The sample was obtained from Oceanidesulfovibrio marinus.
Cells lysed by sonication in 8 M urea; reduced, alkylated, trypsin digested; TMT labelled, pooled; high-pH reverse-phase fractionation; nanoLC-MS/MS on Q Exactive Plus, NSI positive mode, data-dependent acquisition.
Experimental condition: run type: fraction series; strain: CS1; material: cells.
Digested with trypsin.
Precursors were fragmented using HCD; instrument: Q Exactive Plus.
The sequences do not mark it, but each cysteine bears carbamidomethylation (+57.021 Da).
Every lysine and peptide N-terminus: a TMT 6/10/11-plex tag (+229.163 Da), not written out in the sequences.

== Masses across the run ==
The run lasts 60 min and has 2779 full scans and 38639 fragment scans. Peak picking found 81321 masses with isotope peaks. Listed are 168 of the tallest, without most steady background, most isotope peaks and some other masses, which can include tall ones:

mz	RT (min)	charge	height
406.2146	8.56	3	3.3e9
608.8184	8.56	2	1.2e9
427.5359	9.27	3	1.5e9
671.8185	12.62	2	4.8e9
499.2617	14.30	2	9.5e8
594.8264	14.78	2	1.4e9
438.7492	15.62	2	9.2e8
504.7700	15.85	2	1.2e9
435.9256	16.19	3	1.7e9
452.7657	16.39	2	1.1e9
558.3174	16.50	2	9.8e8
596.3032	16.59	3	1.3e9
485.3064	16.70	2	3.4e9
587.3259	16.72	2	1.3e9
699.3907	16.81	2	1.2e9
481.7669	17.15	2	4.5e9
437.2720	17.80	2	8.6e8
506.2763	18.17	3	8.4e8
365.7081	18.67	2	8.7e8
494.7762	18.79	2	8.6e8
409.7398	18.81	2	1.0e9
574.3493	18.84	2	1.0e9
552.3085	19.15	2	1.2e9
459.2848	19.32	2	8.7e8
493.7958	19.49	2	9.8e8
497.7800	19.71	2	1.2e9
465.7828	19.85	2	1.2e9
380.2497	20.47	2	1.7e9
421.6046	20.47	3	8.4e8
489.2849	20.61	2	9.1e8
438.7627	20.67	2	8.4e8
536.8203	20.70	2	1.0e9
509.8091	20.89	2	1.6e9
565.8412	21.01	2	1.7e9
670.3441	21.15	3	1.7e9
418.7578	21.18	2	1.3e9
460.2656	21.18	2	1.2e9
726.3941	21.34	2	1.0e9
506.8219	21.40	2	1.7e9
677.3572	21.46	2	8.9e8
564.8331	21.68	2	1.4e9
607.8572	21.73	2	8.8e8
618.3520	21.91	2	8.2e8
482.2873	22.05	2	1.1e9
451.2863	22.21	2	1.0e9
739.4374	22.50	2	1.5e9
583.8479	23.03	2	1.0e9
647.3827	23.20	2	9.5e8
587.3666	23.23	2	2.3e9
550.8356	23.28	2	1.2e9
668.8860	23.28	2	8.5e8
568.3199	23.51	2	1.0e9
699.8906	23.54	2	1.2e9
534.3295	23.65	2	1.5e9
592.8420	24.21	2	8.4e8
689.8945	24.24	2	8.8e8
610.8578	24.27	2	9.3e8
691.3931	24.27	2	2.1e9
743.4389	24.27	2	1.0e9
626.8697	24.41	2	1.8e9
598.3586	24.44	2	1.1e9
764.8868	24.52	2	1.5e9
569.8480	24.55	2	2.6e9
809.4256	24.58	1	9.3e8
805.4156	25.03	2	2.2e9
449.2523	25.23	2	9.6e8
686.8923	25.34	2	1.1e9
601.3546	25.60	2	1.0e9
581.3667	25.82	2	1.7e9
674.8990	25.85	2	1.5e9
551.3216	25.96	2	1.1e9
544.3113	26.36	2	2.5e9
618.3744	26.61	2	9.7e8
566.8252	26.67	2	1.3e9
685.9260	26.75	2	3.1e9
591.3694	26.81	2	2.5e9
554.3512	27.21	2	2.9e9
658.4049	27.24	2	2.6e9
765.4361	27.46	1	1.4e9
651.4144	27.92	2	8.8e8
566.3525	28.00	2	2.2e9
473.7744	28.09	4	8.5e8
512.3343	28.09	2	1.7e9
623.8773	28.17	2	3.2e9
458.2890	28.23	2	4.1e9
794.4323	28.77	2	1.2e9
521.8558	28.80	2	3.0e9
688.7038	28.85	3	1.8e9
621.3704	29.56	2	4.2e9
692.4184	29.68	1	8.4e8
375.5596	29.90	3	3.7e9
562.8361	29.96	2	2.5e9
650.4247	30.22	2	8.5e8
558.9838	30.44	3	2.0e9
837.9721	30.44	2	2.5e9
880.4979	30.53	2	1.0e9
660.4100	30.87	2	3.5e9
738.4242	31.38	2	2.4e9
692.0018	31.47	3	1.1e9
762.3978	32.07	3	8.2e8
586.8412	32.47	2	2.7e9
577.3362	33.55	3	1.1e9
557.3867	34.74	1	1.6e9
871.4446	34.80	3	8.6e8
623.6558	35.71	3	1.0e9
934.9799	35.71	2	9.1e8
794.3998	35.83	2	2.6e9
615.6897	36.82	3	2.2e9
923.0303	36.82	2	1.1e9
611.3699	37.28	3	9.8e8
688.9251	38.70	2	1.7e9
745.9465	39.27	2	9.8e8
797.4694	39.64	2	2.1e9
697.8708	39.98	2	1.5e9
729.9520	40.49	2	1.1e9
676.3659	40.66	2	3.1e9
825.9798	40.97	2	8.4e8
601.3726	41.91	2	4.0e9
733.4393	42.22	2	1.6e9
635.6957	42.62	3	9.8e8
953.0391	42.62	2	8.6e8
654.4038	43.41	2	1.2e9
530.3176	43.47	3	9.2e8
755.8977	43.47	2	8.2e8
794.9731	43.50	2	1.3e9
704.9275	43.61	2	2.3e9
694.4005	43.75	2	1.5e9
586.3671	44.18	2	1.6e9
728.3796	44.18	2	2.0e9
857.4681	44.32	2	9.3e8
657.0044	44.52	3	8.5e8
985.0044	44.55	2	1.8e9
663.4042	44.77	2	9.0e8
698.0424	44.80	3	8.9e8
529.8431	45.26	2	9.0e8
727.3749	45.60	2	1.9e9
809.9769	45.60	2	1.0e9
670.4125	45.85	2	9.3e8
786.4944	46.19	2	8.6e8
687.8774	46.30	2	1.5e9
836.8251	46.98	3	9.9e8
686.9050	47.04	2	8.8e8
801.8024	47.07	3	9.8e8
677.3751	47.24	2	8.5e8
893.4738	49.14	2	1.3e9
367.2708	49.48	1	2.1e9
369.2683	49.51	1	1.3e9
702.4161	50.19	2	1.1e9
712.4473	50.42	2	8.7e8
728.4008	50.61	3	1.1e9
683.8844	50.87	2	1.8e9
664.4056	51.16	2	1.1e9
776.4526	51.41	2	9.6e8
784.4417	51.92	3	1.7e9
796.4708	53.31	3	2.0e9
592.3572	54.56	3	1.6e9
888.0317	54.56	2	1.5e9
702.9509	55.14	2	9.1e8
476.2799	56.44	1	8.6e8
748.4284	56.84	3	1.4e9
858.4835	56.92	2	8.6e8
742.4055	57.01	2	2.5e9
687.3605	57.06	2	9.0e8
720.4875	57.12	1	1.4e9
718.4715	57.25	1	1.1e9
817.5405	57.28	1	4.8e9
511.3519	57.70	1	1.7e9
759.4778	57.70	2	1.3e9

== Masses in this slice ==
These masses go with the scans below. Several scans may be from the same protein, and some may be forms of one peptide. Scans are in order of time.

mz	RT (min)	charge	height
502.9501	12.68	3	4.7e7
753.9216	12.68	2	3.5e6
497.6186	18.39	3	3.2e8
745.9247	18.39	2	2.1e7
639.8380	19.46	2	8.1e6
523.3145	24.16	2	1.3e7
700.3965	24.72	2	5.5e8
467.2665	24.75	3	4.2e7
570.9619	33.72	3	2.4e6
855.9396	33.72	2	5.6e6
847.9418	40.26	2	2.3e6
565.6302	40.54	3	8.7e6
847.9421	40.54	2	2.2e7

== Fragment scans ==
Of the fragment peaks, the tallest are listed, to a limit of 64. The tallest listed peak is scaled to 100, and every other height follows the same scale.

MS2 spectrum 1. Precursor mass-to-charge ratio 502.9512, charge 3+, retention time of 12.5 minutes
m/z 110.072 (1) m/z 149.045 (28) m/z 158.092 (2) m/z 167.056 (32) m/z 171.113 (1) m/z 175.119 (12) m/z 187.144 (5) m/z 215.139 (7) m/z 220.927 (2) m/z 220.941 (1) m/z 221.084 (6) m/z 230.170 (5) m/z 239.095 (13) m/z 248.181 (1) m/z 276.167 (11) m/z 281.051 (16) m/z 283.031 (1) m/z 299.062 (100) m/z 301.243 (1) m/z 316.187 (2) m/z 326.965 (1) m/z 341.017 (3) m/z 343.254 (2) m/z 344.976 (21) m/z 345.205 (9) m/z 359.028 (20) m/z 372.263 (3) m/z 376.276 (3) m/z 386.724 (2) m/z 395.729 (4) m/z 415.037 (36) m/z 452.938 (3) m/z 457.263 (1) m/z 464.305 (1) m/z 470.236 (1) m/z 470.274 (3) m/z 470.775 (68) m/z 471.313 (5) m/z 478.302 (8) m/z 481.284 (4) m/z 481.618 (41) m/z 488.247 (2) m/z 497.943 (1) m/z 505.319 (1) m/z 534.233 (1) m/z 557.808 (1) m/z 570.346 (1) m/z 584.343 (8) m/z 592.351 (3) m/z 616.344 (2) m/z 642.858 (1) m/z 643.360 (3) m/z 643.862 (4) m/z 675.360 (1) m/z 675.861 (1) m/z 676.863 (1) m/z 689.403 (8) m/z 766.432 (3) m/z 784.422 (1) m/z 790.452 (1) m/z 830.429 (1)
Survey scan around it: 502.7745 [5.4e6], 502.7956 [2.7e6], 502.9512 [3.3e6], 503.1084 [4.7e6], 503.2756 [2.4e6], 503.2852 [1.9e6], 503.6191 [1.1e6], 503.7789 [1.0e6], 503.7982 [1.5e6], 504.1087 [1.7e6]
Annotated peaks: 175.119 (y1) | 276.167 (y2) | 372.263 (b3++) | 478.302 (b5++) | 616.344 (b7++) | 158.092 (y1-NH3) | 488.247 (y4-CH4SO) | 534.233 (y4-H2O) | 301.243 (a1) | 481.618 (precursor-CH4SO+++) | 230.170 (intact tag)
Matches:
#1 VGKPDM(ox)ETR (strong, 90%)

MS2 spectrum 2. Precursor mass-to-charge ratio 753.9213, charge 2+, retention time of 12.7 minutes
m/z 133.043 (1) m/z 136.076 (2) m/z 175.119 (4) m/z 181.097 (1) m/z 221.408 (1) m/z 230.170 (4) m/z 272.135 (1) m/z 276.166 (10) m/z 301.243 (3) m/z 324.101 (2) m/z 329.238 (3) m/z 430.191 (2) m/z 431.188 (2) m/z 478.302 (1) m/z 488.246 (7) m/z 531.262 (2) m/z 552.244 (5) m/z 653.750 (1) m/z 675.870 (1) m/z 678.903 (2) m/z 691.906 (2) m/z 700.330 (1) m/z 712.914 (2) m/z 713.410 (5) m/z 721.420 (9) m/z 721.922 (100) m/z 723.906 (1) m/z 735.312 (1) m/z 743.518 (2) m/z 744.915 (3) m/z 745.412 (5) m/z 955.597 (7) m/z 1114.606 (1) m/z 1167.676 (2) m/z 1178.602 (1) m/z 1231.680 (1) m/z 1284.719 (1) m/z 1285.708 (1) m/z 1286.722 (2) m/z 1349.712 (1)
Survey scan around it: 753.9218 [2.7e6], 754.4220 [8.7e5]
The same neutral mass as scan 1, at another charge and at about the same time. The peaks in common include scan 1's b5++, y1 and y2.
Annotated peaks: 175.119 (y1) | 276.166 (y2) | 552.244 (y4) | 1178.602 (y8) | 329.238 (b1) | 743.518 (b3) | 955.597 (b5) | 478.302 (b5++) | 1231.680 (b7) | 488.246 (y4-CH4SO) | 700.330 (y6-CH4SO) | 1114.606 (y8-CH4SO) | 1167.676 (b7-CH4SO) | 301.243 (a1) | 721.922 (precursor-CH4SO++) | 744.915 (precursor-H2O++) | 745.412 (precursor-NH3++) | 230.170 (intact tag)
Matches:
#1 VGKPDM(ox)ETR (very strong, 99%)

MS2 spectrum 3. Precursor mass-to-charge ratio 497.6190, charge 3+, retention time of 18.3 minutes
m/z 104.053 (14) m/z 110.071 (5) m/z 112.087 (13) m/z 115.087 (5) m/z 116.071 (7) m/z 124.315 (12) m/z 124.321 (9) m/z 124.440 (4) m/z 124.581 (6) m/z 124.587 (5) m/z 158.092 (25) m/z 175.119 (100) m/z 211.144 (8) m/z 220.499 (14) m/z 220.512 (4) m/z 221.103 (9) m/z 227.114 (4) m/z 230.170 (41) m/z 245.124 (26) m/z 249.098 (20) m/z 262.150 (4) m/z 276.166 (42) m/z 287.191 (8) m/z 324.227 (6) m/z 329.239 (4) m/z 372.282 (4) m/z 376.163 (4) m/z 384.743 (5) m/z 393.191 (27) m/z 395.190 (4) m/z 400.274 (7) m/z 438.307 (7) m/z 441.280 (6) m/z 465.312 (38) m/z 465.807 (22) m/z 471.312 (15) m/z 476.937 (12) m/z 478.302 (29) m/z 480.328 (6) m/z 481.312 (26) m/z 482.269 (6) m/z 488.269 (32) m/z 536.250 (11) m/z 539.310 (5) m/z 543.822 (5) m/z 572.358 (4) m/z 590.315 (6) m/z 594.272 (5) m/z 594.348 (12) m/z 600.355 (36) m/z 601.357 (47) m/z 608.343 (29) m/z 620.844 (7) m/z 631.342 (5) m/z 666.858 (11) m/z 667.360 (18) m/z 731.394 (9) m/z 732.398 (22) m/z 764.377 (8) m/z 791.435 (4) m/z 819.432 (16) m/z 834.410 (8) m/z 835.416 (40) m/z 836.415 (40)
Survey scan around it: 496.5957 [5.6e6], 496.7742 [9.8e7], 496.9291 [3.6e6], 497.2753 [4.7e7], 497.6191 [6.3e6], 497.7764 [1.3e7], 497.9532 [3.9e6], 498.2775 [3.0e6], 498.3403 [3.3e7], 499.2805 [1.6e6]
Compared with scan 2, the neutral mass is about 15.99 Da lighter. The peaks in common include that scan's b1, b5++, y1 and y2. Shifted by that mass: scan 2's y4 to 536.250.
Annotated peaks: 175.119 (y1) | 276.166 (y2) | 536.250 (y4) | 329.239 (b1) | 478.302 (b5++) | 543.822 (b6++) | 608.343 (b7++) | 158.092 (y1-NH3) | 104.053 (immonium M) | 112.087 (immonium R-NH3) | 230.170 (intact tag)
Matches:
#1 VGKPDMETR (strong, 95%)

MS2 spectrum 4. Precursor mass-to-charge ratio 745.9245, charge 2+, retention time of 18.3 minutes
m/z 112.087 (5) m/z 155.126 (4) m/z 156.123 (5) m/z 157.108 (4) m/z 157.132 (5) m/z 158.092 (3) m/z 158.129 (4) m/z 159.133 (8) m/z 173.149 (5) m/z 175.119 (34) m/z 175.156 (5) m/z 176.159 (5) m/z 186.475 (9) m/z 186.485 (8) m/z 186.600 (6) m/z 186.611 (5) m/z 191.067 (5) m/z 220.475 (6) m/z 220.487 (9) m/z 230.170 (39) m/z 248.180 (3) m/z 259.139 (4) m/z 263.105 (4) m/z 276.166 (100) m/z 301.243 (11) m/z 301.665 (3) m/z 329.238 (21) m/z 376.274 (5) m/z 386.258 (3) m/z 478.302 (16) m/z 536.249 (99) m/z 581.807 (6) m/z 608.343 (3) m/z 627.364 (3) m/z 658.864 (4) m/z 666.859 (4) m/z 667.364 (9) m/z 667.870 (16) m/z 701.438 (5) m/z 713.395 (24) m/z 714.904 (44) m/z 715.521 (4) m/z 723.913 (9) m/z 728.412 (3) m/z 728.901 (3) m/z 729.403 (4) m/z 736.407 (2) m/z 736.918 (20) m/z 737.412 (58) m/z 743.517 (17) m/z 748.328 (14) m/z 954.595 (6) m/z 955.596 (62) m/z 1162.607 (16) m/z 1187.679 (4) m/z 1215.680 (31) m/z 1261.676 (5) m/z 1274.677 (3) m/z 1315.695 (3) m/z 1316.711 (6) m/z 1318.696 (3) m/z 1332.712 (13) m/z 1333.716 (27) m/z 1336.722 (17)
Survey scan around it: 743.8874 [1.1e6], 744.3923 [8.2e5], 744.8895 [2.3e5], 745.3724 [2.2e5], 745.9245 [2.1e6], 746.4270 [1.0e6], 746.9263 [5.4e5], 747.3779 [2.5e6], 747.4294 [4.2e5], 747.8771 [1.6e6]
The same neutral mass as scan 3, in a different charge state and at about the same time. Recurring here: that scan's b1, b5++, b7++, y1, y2 and y4.
Annotated peaks: 175.119 (y1) | 276.166 (y2) | 536.249 (y4) | 748.328 (y6) | 1162.607 (y8) | 581.807 (y8++) | 329.238 (b1) | 386.258 (b2) | 743.517 (b3) | 955.596 (b5) | 478.302 (b5++) | 1215.680 (b7) | 608.343 (b7++) | 658.864 (b8++) | 157.108 (y1-H2O) | 158.092 (y1-NH3) | 259.139 (y2-NH3) | 301.243 (a1) | 715.521 (a3) | 1187.679 (a7) | 736.918 (precursor-H2O++) | 737.412 (precursor-NH3++) | 627.364 (GKPD internal) | 112.087 (immonium R-NH3) | 230.170 (intact tag)
Matches:
#1 VGKPDMETR (very strong, 98%)

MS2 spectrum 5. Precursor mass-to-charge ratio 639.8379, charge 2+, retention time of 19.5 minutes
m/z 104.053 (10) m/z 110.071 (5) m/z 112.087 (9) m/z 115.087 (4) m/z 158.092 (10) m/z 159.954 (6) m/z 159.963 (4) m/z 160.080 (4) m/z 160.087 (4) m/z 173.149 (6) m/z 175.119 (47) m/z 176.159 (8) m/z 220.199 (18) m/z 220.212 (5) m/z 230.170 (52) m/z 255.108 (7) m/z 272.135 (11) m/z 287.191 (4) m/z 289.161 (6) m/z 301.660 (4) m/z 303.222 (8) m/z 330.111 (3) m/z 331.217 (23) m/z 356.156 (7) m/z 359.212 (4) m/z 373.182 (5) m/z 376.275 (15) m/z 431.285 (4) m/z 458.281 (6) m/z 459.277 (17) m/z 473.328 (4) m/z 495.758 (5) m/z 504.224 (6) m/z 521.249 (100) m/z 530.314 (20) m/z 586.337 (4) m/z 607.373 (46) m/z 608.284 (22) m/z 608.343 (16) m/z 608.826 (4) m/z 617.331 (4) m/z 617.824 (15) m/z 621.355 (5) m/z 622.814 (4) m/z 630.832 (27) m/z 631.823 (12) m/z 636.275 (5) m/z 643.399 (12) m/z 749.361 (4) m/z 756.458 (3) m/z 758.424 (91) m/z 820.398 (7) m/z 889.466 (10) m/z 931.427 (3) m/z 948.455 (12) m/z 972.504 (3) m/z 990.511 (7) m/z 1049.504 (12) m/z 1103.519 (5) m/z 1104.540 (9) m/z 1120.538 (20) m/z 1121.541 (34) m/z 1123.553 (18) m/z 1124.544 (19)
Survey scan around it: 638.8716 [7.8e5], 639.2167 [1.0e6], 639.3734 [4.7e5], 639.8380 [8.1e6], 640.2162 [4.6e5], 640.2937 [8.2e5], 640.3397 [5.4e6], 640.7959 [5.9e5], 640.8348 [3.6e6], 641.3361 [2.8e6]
Annotated peaks: 175.119 (y1) | 289.161 (y2) | 521.249 (y4) | 636.275 (y5) | 749.361 (y6) | 820.398 (y7) | 948.455 (y8) | 331.217 (b1) | 459.277 (b2) | 530.314 (b3) | 643.399 (b4) | 758.424 (b5) | 889.466 (b6) | 990.511 (b7) | 158.092 (y1-NH3) | 272.135 (y2-NH3) | 373.182 (y3-NH3) | 504.224 (y4-NH3) | 931.427 (y8-NH3) | 972.504 (b7-H2O) | 303.222 (a1) | 431.285 (a2) | 630.832 (precursor-H2O++) | 104.053 (immonium M) | 112.087 (immonium R-NH3) | 230.170 (intact tag)
Matches:
#1 TQALDMTNR (very strong, 99%)

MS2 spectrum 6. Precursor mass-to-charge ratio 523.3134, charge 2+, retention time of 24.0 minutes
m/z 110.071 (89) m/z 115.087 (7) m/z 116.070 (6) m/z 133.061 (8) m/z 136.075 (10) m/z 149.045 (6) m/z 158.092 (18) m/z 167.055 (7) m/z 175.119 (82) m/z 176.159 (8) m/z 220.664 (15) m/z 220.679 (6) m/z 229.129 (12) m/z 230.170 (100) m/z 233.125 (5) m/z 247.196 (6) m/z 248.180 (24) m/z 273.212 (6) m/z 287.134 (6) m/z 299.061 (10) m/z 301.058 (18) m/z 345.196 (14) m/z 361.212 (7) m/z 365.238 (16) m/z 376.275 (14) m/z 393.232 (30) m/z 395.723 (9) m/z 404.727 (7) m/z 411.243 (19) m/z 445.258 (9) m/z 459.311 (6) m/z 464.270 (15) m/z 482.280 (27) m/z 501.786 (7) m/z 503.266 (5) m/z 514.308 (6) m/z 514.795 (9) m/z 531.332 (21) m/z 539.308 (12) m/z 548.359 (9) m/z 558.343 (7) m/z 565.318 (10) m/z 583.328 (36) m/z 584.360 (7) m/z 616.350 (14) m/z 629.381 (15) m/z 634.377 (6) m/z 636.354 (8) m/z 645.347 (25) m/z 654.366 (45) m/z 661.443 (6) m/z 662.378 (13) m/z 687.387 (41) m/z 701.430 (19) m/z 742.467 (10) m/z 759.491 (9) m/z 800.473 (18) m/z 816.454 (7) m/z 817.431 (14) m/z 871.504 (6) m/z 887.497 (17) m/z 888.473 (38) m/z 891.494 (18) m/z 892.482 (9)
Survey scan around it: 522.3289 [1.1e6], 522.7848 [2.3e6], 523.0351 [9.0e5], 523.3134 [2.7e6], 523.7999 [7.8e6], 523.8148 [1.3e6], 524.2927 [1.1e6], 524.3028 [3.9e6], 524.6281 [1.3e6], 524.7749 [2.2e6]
Annotated peaks: 175.119 (y1) | 701.430 (y7) | 345.196 (b1) | 503.266 (b3) | 616.350 (b4) | 687.387 (b5) | 800.473 (b6) | 871.504 (b7) | 158.092 (y1-NH3) | 229.129 (y2-NH3) | 514.308 (precursor-H2O++) | 514.795 (precursor-NH3++) | 230.170 (intact tag)
Matches:
#1 DASLALAR (very strong, 99%)

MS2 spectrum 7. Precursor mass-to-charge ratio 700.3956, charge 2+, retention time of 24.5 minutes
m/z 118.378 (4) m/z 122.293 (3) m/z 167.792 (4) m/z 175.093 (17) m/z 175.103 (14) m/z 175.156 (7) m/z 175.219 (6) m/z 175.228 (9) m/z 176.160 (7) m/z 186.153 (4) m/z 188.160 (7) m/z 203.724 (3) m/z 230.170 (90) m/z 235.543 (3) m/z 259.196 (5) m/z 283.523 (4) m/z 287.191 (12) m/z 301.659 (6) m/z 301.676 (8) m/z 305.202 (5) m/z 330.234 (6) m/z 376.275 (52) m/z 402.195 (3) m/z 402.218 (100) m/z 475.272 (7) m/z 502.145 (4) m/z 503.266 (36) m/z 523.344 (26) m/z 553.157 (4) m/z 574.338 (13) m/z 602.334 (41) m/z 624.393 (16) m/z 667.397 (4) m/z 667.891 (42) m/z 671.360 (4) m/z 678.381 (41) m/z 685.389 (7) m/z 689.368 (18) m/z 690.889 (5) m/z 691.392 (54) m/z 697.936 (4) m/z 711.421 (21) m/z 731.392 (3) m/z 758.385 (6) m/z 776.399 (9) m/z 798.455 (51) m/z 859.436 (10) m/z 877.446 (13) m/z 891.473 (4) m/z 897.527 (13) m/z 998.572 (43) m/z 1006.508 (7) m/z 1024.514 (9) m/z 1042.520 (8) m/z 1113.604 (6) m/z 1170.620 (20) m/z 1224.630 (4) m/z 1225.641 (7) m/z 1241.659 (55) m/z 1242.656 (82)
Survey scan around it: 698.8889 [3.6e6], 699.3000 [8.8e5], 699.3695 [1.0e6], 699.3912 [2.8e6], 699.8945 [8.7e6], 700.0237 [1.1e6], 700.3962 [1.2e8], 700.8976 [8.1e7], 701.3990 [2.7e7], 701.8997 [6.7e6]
Annotated peaks: 376.275 (y1) | 523.344 (y2) | 624.393 (y3) | 711.421 (y4) | 798.455 (y5) | 897.527 (y6) | 998.572 (y7) | 1113.604 (y8) | 287.191 (b1) | 402.218 (b2) | 503.266 (b3) | 602.334 (b4) | 689.368 (b5) | 776.399 (b6) | 877.446 (b7) | 1024.514 (b8) | 671.360 (b5-H2O) | 758.385 (b6-H2O) | 859.436 (b7-H2O) | 1006.508 (b8-H2O) | 259.196 (a1) | 475.272 (a3) | 574.338 (a4) | 691.392 (precursor-H2O++) | 230.170 (intact tag)
Matches:
#1 GDTVSSTFK (very strong, 99%)

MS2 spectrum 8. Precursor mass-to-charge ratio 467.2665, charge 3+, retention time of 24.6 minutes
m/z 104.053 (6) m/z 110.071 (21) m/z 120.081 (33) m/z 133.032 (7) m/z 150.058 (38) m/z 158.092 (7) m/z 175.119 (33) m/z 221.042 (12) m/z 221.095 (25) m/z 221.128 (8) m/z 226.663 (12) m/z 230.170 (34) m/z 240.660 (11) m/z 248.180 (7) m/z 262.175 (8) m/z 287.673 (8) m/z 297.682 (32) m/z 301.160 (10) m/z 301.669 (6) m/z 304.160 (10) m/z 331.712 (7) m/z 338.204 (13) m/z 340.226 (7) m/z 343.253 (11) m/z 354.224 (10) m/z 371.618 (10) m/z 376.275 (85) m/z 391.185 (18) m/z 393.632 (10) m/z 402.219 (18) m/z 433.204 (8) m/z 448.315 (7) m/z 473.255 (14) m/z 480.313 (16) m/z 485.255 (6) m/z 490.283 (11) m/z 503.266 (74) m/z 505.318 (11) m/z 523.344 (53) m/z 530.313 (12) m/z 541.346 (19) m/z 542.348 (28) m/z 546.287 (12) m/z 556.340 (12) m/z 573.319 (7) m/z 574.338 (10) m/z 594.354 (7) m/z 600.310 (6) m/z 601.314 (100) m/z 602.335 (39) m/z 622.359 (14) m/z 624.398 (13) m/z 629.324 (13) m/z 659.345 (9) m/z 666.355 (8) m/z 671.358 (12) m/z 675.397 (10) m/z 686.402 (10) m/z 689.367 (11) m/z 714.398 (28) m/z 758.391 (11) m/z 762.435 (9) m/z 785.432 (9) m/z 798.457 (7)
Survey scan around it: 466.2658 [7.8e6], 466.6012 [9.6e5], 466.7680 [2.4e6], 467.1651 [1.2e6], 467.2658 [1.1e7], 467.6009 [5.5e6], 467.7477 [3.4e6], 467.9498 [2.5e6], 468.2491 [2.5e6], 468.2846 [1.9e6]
Same neutral mass as scan 7, in a different charge state and at about the same time. Shared peaks include scan 7's b2, b3, b4, b5, y1, y2 and y5.
Annotated peaks: 376.275 (y1) | 523.344 (y2) | 262.175 (y2++) | 798.457 (y5) | 402.219 (b2) | 503.266 (b3) | 602.335 (b4) | 689.367 (b5) | 485.255 (b3-H2O) | 671.358 (b5-H2O) | 758.391 (b6-H2O) | 574.338 (a4) | 120.081 (immonium F) | 230.170 (intact tag)
Matches:
#1 GDTVSSTFK (very strong, 99%)

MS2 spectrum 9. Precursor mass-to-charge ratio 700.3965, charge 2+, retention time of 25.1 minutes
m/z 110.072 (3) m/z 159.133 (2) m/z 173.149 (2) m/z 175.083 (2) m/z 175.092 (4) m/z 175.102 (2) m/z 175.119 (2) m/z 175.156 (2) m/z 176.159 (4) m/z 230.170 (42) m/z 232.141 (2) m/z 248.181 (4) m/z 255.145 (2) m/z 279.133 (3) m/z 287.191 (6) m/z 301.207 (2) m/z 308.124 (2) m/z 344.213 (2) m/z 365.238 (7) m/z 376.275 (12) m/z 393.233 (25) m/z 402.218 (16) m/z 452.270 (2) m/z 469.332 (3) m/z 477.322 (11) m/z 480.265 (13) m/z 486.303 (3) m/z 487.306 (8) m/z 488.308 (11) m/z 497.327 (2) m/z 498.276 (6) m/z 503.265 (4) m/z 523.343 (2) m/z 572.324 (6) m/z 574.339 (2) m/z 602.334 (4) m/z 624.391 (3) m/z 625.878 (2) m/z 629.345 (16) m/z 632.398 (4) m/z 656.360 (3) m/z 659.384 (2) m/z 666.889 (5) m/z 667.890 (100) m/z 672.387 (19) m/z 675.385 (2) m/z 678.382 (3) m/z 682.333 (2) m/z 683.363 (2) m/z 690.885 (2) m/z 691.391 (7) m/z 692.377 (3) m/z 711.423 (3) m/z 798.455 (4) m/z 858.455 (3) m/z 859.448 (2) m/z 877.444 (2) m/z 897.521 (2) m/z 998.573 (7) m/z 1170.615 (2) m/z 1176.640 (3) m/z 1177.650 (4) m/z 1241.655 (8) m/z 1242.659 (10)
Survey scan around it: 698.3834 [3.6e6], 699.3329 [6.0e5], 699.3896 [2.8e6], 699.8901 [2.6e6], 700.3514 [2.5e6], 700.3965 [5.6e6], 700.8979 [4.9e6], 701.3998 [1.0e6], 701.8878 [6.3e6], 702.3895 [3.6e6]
The same neutral mass as scan 8, in a different charge state. Recurring here: scan 8's b2, b3, b4, y1, y2 and y5.
Annotated peaks: 376.275 (y1) | 523.343 (y2) | 624.391 (y3) | 711.423 (y4) | 798.455 (y5) | 897.521 (y6) | 998.573 (y7) | 287.191 (b1) | 402.218 (b2) | 503.265 (b3) | 602.334 (b4) | 877.444 (b7) | 574.339 (a4) | 691.391 (precursor-H2O++) | 230.170 (intact tag)
Matches:
#1 GDTVSSTFK (very strong, 99%)

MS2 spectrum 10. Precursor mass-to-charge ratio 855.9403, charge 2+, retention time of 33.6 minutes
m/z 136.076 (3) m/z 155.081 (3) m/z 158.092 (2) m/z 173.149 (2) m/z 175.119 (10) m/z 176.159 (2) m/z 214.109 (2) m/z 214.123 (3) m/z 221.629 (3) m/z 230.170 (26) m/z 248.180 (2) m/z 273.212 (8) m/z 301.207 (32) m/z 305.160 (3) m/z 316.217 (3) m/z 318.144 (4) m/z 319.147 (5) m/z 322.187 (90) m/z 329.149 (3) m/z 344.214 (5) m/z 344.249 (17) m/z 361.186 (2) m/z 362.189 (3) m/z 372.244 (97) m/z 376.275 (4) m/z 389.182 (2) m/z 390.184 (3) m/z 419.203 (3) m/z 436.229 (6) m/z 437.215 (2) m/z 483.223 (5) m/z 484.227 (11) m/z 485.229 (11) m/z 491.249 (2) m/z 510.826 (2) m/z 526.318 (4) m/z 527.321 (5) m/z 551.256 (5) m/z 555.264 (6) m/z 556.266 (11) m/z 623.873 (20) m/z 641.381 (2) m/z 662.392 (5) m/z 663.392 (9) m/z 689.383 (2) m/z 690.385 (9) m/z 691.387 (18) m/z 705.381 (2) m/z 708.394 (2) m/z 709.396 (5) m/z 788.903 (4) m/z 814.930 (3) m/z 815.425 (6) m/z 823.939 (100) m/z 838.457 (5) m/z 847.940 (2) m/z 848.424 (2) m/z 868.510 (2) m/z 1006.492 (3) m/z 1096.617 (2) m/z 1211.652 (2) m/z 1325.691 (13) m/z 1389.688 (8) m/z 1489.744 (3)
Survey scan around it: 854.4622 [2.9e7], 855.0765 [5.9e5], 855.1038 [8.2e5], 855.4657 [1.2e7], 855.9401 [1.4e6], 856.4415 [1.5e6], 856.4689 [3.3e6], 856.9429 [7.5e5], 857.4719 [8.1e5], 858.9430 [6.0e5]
Annotated peaks: 175.119 (y1) | 322.187 (y2) | 437.215 (y3) | 551.256 (y4) | 390.184 (y6++) | 1006.492 (y9) | 344.214 (b1) | 491.249 (b2) | 705.381 (b4) | 1389.688 (b11) | 158.092 (y1-NH3) | 305.160 (y2-NH3) | 419.203 (y3-H2O) | 641.381 (b4-CH4SO) | 868.510 (b7-CH4SO) | 1096.617 (b9-CH4SO) | 1325.691 (b11-CH4SO) | 316.217 (a1) | 823.939 (precursor-CH4SO++) | 230.170 (intact tag)
Matches:
#1 NM(ox)LTGGIVENN(deam)FR (strong, 90%)
#2 NM(ox)LTGGIVEN(deam)NFR (very weak, 10%)
The peaks do not settle the modification site.

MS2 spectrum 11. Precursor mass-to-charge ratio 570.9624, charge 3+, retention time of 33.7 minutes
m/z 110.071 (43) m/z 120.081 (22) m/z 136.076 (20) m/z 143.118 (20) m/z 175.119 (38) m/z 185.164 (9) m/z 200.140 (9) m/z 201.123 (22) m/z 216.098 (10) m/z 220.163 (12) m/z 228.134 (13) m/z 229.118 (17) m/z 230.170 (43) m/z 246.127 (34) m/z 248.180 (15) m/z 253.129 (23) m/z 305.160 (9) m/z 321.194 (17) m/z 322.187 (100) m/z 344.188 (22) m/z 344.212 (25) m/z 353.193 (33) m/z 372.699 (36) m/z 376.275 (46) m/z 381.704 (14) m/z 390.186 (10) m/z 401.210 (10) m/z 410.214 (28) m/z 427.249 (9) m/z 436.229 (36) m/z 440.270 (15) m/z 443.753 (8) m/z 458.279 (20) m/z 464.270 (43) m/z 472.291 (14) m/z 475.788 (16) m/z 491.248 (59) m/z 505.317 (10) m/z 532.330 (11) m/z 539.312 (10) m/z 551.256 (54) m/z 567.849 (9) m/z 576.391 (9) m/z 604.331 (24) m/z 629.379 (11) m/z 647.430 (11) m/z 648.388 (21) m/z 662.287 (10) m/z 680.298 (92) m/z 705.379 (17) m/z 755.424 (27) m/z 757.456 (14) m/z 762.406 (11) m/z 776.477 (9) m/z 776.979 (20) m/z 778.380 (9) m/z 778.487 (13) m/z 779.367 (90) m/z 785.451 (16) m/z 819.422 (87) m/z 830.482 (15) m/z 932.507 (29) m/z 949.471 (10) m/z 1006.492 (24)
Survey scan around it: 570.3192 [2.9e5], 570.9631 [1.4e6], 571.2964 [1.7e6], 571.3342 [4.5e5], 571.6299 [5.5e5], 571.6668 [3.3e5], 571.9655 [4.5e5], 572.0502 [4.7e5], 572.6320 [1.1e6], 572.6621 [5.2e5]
Same neutral mass as scan 10, at another charge and at about the same time. A modification may sit on another residue here, which would move the fragments between the two sites. Shared peaks include scan 10's b1, b2, b4, y1, y2, y4, y6++ and y9.
Annotated peaks: 175.119 (y1) | 322.187 (y2) | 436.229 (y3) | 551.256 (y4) | 680.298 (y5) | 779.367 (y6) | 390.186 (y6++) | 949.471 (y8) | 1006.492 (y9) | 344.212 (b1) | 491.248 (b2) | 604.331 (b3) | 705.379 (b4) | 762.406 (b5) | 819.422 (b6) | 932.507 (b7) | 305.160 (y2-NH3) | 662.287 (y5-H2O) | 427.249 (b2-CH4SO) | 755.424 (b6-CH4SO) | 201.123 (VE-CO internal) | 216.098 (TGG internal) | 228.134 (GGI internal) | 229.118 (VE internal) | 120.081 (immonium F) | 230.170 (intact tag)
Matches:
#1 NM(ox)LTGGIVEN(deam)NFR (strong, 85%)
#2 NM(ox)LTGGIVENN(deam)FR (very weak, 15%)
The peaks do not settle the modification site.

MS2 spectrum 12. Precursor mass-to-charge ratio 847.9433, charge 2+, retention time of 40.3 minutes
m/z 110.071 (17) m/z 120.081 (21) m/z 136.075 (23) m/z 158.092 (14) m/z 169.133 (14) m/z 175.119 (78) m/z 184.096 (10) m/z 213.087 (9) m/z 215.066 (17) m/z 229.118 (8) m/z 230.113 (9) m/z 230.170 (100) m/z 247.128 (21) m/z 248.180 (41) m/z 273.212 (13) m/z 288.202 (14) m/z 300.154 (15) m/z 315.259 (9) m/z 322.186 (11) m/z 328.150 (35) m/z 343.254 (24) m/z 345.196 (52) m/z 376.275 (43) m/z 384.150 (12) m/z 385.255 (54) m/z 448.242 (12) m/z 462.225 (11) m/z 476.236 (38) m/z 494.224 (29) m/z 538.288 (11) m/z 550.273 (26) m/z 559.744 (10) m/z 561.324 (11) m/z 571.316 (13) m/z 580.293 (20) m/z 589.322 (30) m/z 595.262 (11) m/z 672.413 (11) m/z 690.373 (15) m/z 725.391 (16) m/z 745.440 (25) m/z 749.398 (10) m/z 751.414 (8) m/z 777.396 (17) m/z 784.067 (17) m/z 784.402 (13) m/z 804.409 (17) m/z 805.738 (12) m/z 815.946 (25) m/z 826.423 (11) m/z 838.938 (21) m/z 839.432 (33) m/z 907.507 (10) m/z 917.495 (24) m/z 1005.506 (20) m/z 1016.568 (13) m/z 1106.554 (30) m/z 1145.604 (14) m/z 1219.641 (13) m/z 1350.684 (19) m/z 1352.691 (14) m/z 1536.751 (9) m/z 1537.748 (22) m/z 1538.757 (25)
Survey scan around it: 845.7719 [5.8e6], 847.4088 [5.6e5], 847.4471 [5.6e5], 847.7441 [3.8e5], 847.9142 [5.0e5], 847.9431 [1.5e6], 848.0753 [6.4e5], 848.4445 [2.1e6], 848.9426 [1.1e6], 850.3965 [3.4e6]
Annotated peaks: 175.119 (y1) | 322.186 (y2) | 550.273 (y4) | 1005.506 (y9) | 1106.554 (y10) | 1219.641 (y11) | 1350.684 (y12) | 345.196 (b1) | 476.236 (b2) | 589.322 (b3) | 690.373 (b4) | 804.409 (b6) | 917.495 (b7) | 1016.568 (b8) | 1145.604 (b9) | 158.092 (y1-NH3) | 571.316 (b3-H2O) | 448.242 (a2) | 561.324 (a3) | 838.938 (precursor-H2O++) | 839.432 (precursor-NH3++) | 120.081 (immonium F) | 230.170 (intact tag)
Matches:
#1 N(deam)MLTGGIVENNFR (very strong, 99%)

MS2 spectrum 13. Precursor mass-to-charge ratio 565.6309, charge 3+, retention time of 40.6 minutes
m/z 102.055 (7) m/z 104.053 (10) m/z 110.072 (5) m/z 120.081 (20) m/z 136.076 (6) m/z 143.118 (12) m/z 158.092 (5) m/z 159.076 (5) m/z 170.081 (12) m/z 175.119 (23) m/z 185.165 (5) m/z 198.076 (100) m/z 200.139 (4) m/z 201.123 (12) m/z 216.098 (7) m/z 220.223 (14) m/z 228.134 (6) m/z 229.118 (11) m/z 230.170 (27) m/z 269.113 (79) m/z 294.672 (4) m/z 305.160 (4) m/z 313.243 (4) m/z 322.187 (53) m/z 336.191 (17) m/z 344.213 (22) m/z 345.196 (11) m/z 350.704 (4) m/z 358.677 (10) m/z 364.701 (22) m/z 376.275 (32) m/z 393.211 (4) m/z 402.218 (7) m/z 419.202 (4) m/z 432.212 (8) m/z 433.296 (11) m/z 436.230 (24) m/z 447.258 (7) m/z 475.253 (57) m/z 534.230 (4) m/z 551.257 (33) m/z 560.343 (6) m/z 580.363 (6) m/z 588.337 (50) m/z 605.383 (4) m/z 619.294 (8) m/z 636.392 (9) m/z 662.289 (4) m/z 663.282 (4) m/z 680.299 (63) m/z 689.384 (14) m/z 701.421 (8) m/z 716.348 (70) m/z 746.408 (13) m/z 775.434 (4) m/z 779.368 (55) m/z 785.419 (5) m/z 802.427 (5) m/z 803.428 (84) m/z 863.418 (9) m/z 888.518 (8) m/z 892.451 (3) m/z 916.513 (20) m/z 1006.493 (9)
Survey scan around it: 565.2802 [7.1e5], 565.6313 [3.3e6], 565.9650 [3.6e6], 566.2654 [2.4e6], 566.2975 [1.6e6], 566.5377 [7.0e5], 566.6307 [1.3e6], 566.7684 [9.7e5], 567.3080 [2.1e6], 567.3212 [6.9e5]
Against scan 11, this peptide measures about 15.99 Da lighter. The peaks in common include that scan's b1, y1, y2, y3, y4, y5, y6 and y9. Shifted by that mass: scan 11's b2 to 475.253, b3 to 588.337, b4 to 689.384, b5 to 746.408, b6 to 803.428.
Annotated peaks: 175.119 (y1) | 322.187 (y2) | 436.230 (y3) | 551.257 (y4) | 680.299 (y5) | 779.368 (y6) | 892.451 (y7) | 1006.493 (y9) | 344.213 (b1) | 475.253 (b2) | 588.337 (b3) | 689.384 (b4) | 746.408 (b5) | 803.428 (b6) | 916.513 (b7) | 158.092 (y1-NH3) | 305.160 (y2-NH3) | 419.202 (y3-NH3) | 534.230 (y4-NH3) | 662.289 (y5-H2O) | 785.419 (b6-H2O) | 447.258 (a2) | 560.343 (a3) | 775.434 (a6) | 888.518 (a7) | 159.076 (TG internal) | 201.123 (VE-CO internal) | 216.098 (TGG internal) | 228.134 (GGI internal) | 229.118 (VE internal) | 102.055 (immonium E) | 104.053 (immonium M) | 120.081 (immonium F) | 230.170 (intact tag)
Matches:
#1 NMLTGGIVEN(deam)NFR (strong, 95%)

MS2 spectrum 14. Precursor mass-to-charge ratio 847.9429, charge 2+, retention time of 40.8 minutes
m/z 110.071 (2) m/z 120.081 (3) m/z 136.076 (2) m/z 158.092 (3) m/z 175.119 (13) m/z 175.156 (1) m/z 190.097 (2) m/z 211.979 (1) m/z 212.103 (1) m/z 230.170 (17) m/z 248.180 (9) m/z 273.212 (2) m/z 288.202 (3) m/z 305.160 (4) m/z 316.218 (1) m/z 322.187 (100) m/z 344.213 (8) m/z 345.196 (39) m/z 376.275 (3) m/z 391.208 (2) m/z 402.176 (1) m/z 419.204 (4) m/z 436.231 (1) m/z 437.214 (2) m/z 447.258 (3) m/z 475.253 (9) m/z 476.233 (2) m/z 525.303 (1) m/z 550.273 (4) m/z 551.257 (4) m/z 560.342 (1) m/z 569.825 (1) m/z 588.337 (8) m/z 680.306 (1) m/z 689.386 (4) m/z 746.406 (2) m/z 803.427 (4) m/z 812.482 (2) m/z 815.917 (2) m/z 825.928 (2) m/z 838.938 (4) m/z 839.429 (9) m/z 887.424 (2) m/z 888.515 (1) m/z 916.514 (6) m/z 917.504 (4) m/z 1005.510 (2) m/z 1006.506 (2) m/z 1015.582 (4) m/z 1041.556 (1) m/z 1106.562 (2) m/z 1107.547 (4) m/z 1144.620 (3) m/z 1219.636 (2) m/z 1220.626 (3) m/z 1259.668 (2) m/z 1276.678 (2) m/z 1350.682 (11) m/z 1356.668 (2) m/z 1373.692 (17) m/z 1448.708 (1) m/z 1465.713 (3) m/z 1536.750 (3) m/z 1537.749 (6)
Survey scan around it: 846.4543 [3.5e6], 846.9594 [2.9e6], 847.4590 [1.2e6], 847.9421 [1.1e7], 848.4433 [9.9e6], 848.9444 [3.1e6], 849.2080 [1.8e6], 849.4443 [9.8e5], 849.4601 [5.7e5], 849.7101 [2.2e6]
Same neutral mass as scan 13, in a different charge state and at about the same time. A modification may sit on another residue here, which would move the fragments between the two sites. The peaks in common include scan 13's b4, b5, b6, b7, y1, y2, y4 and y5.
Annotated peaks: 175.119 (y1) | 322.187 (y2) | 437.214 (y3) | 551.257 (y4) | 680.306 (y5) | 1107.547 (y10) | 1220.626 (y11) | 344.213 (b1) | 475.253 (b2) | 588.337 (b3) | 689.386 (b4) | 746.406 (b5) | 803.427 (b6) | 916.514 (b7) | 1015.582 (b8) | 1144.620 (b9) | 1373.692 (b11) | 158.092 (y1-NH3) | 305.160 (y2-NH3) | 419.204 (y3-H2O) | 1356.668 (b11-NH3) | 316.218 (a1) | 447.258 (a2) | 560.342 (a3) | 888.515 (a7) | 838.938 (precursor-H2O++) | 839.429 (precursor-NH3++) | 120.081 (immonium F) | 230.170 (intact tag)
Matches:
#1 NMLTGGIVENN(deam)FR (very strong, 98%)

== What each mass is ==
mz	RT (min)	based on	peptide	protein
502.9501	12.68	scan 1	VGKPDM(ox)ETR	efp
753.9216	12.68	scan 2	VGKPDM(ox)ETR	efp
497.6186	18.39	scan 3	VGKPDMETR	efp
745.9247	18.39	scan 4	VGKPDMETR	efp
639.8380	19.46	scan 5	TQALDMTNR	Response regulatory domain-containing protein (A0A6P1ZEE5)
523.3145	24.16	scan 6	DASLALAR	Response regulatory domain-containing protein (A0A6P1ZEE5)
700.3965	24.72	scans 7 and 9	GDTVSSTFK	efp
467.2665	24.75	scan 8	GDTVSSTFK	efp
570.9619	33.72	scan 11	NM(ox)LTGGIVEN(deam)NFR (site uncertain)	efp
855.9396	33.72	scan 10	NM(ox)LTGGIVENN(deam)FR (site uncertain)	efp
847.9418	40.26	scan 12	N(deam)MLTGGIVENNFR	efp
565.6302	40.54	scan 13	NMLTGGIVEN(deam)NFR	efp
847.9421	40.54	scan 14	NMLTGGIVENN(deam)FR	efp

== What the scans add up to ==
- Scans 1, 2, 3, 4, 7, 8, 9, 10, 11, 12, 13 and 14: 3 peptides of Elongation factor P (efp, A0A6P1ZJR4). These scans cover residues 43-55, 60-68 and 142-150 of its 188 residues.
- Scans 5 and 6: 2 peptides of Response regulatory domain-containing protein (DQK91_21285, A0A6P1ZEE5). These scans cover residues 42-49 and 154-162 of its 482 residues.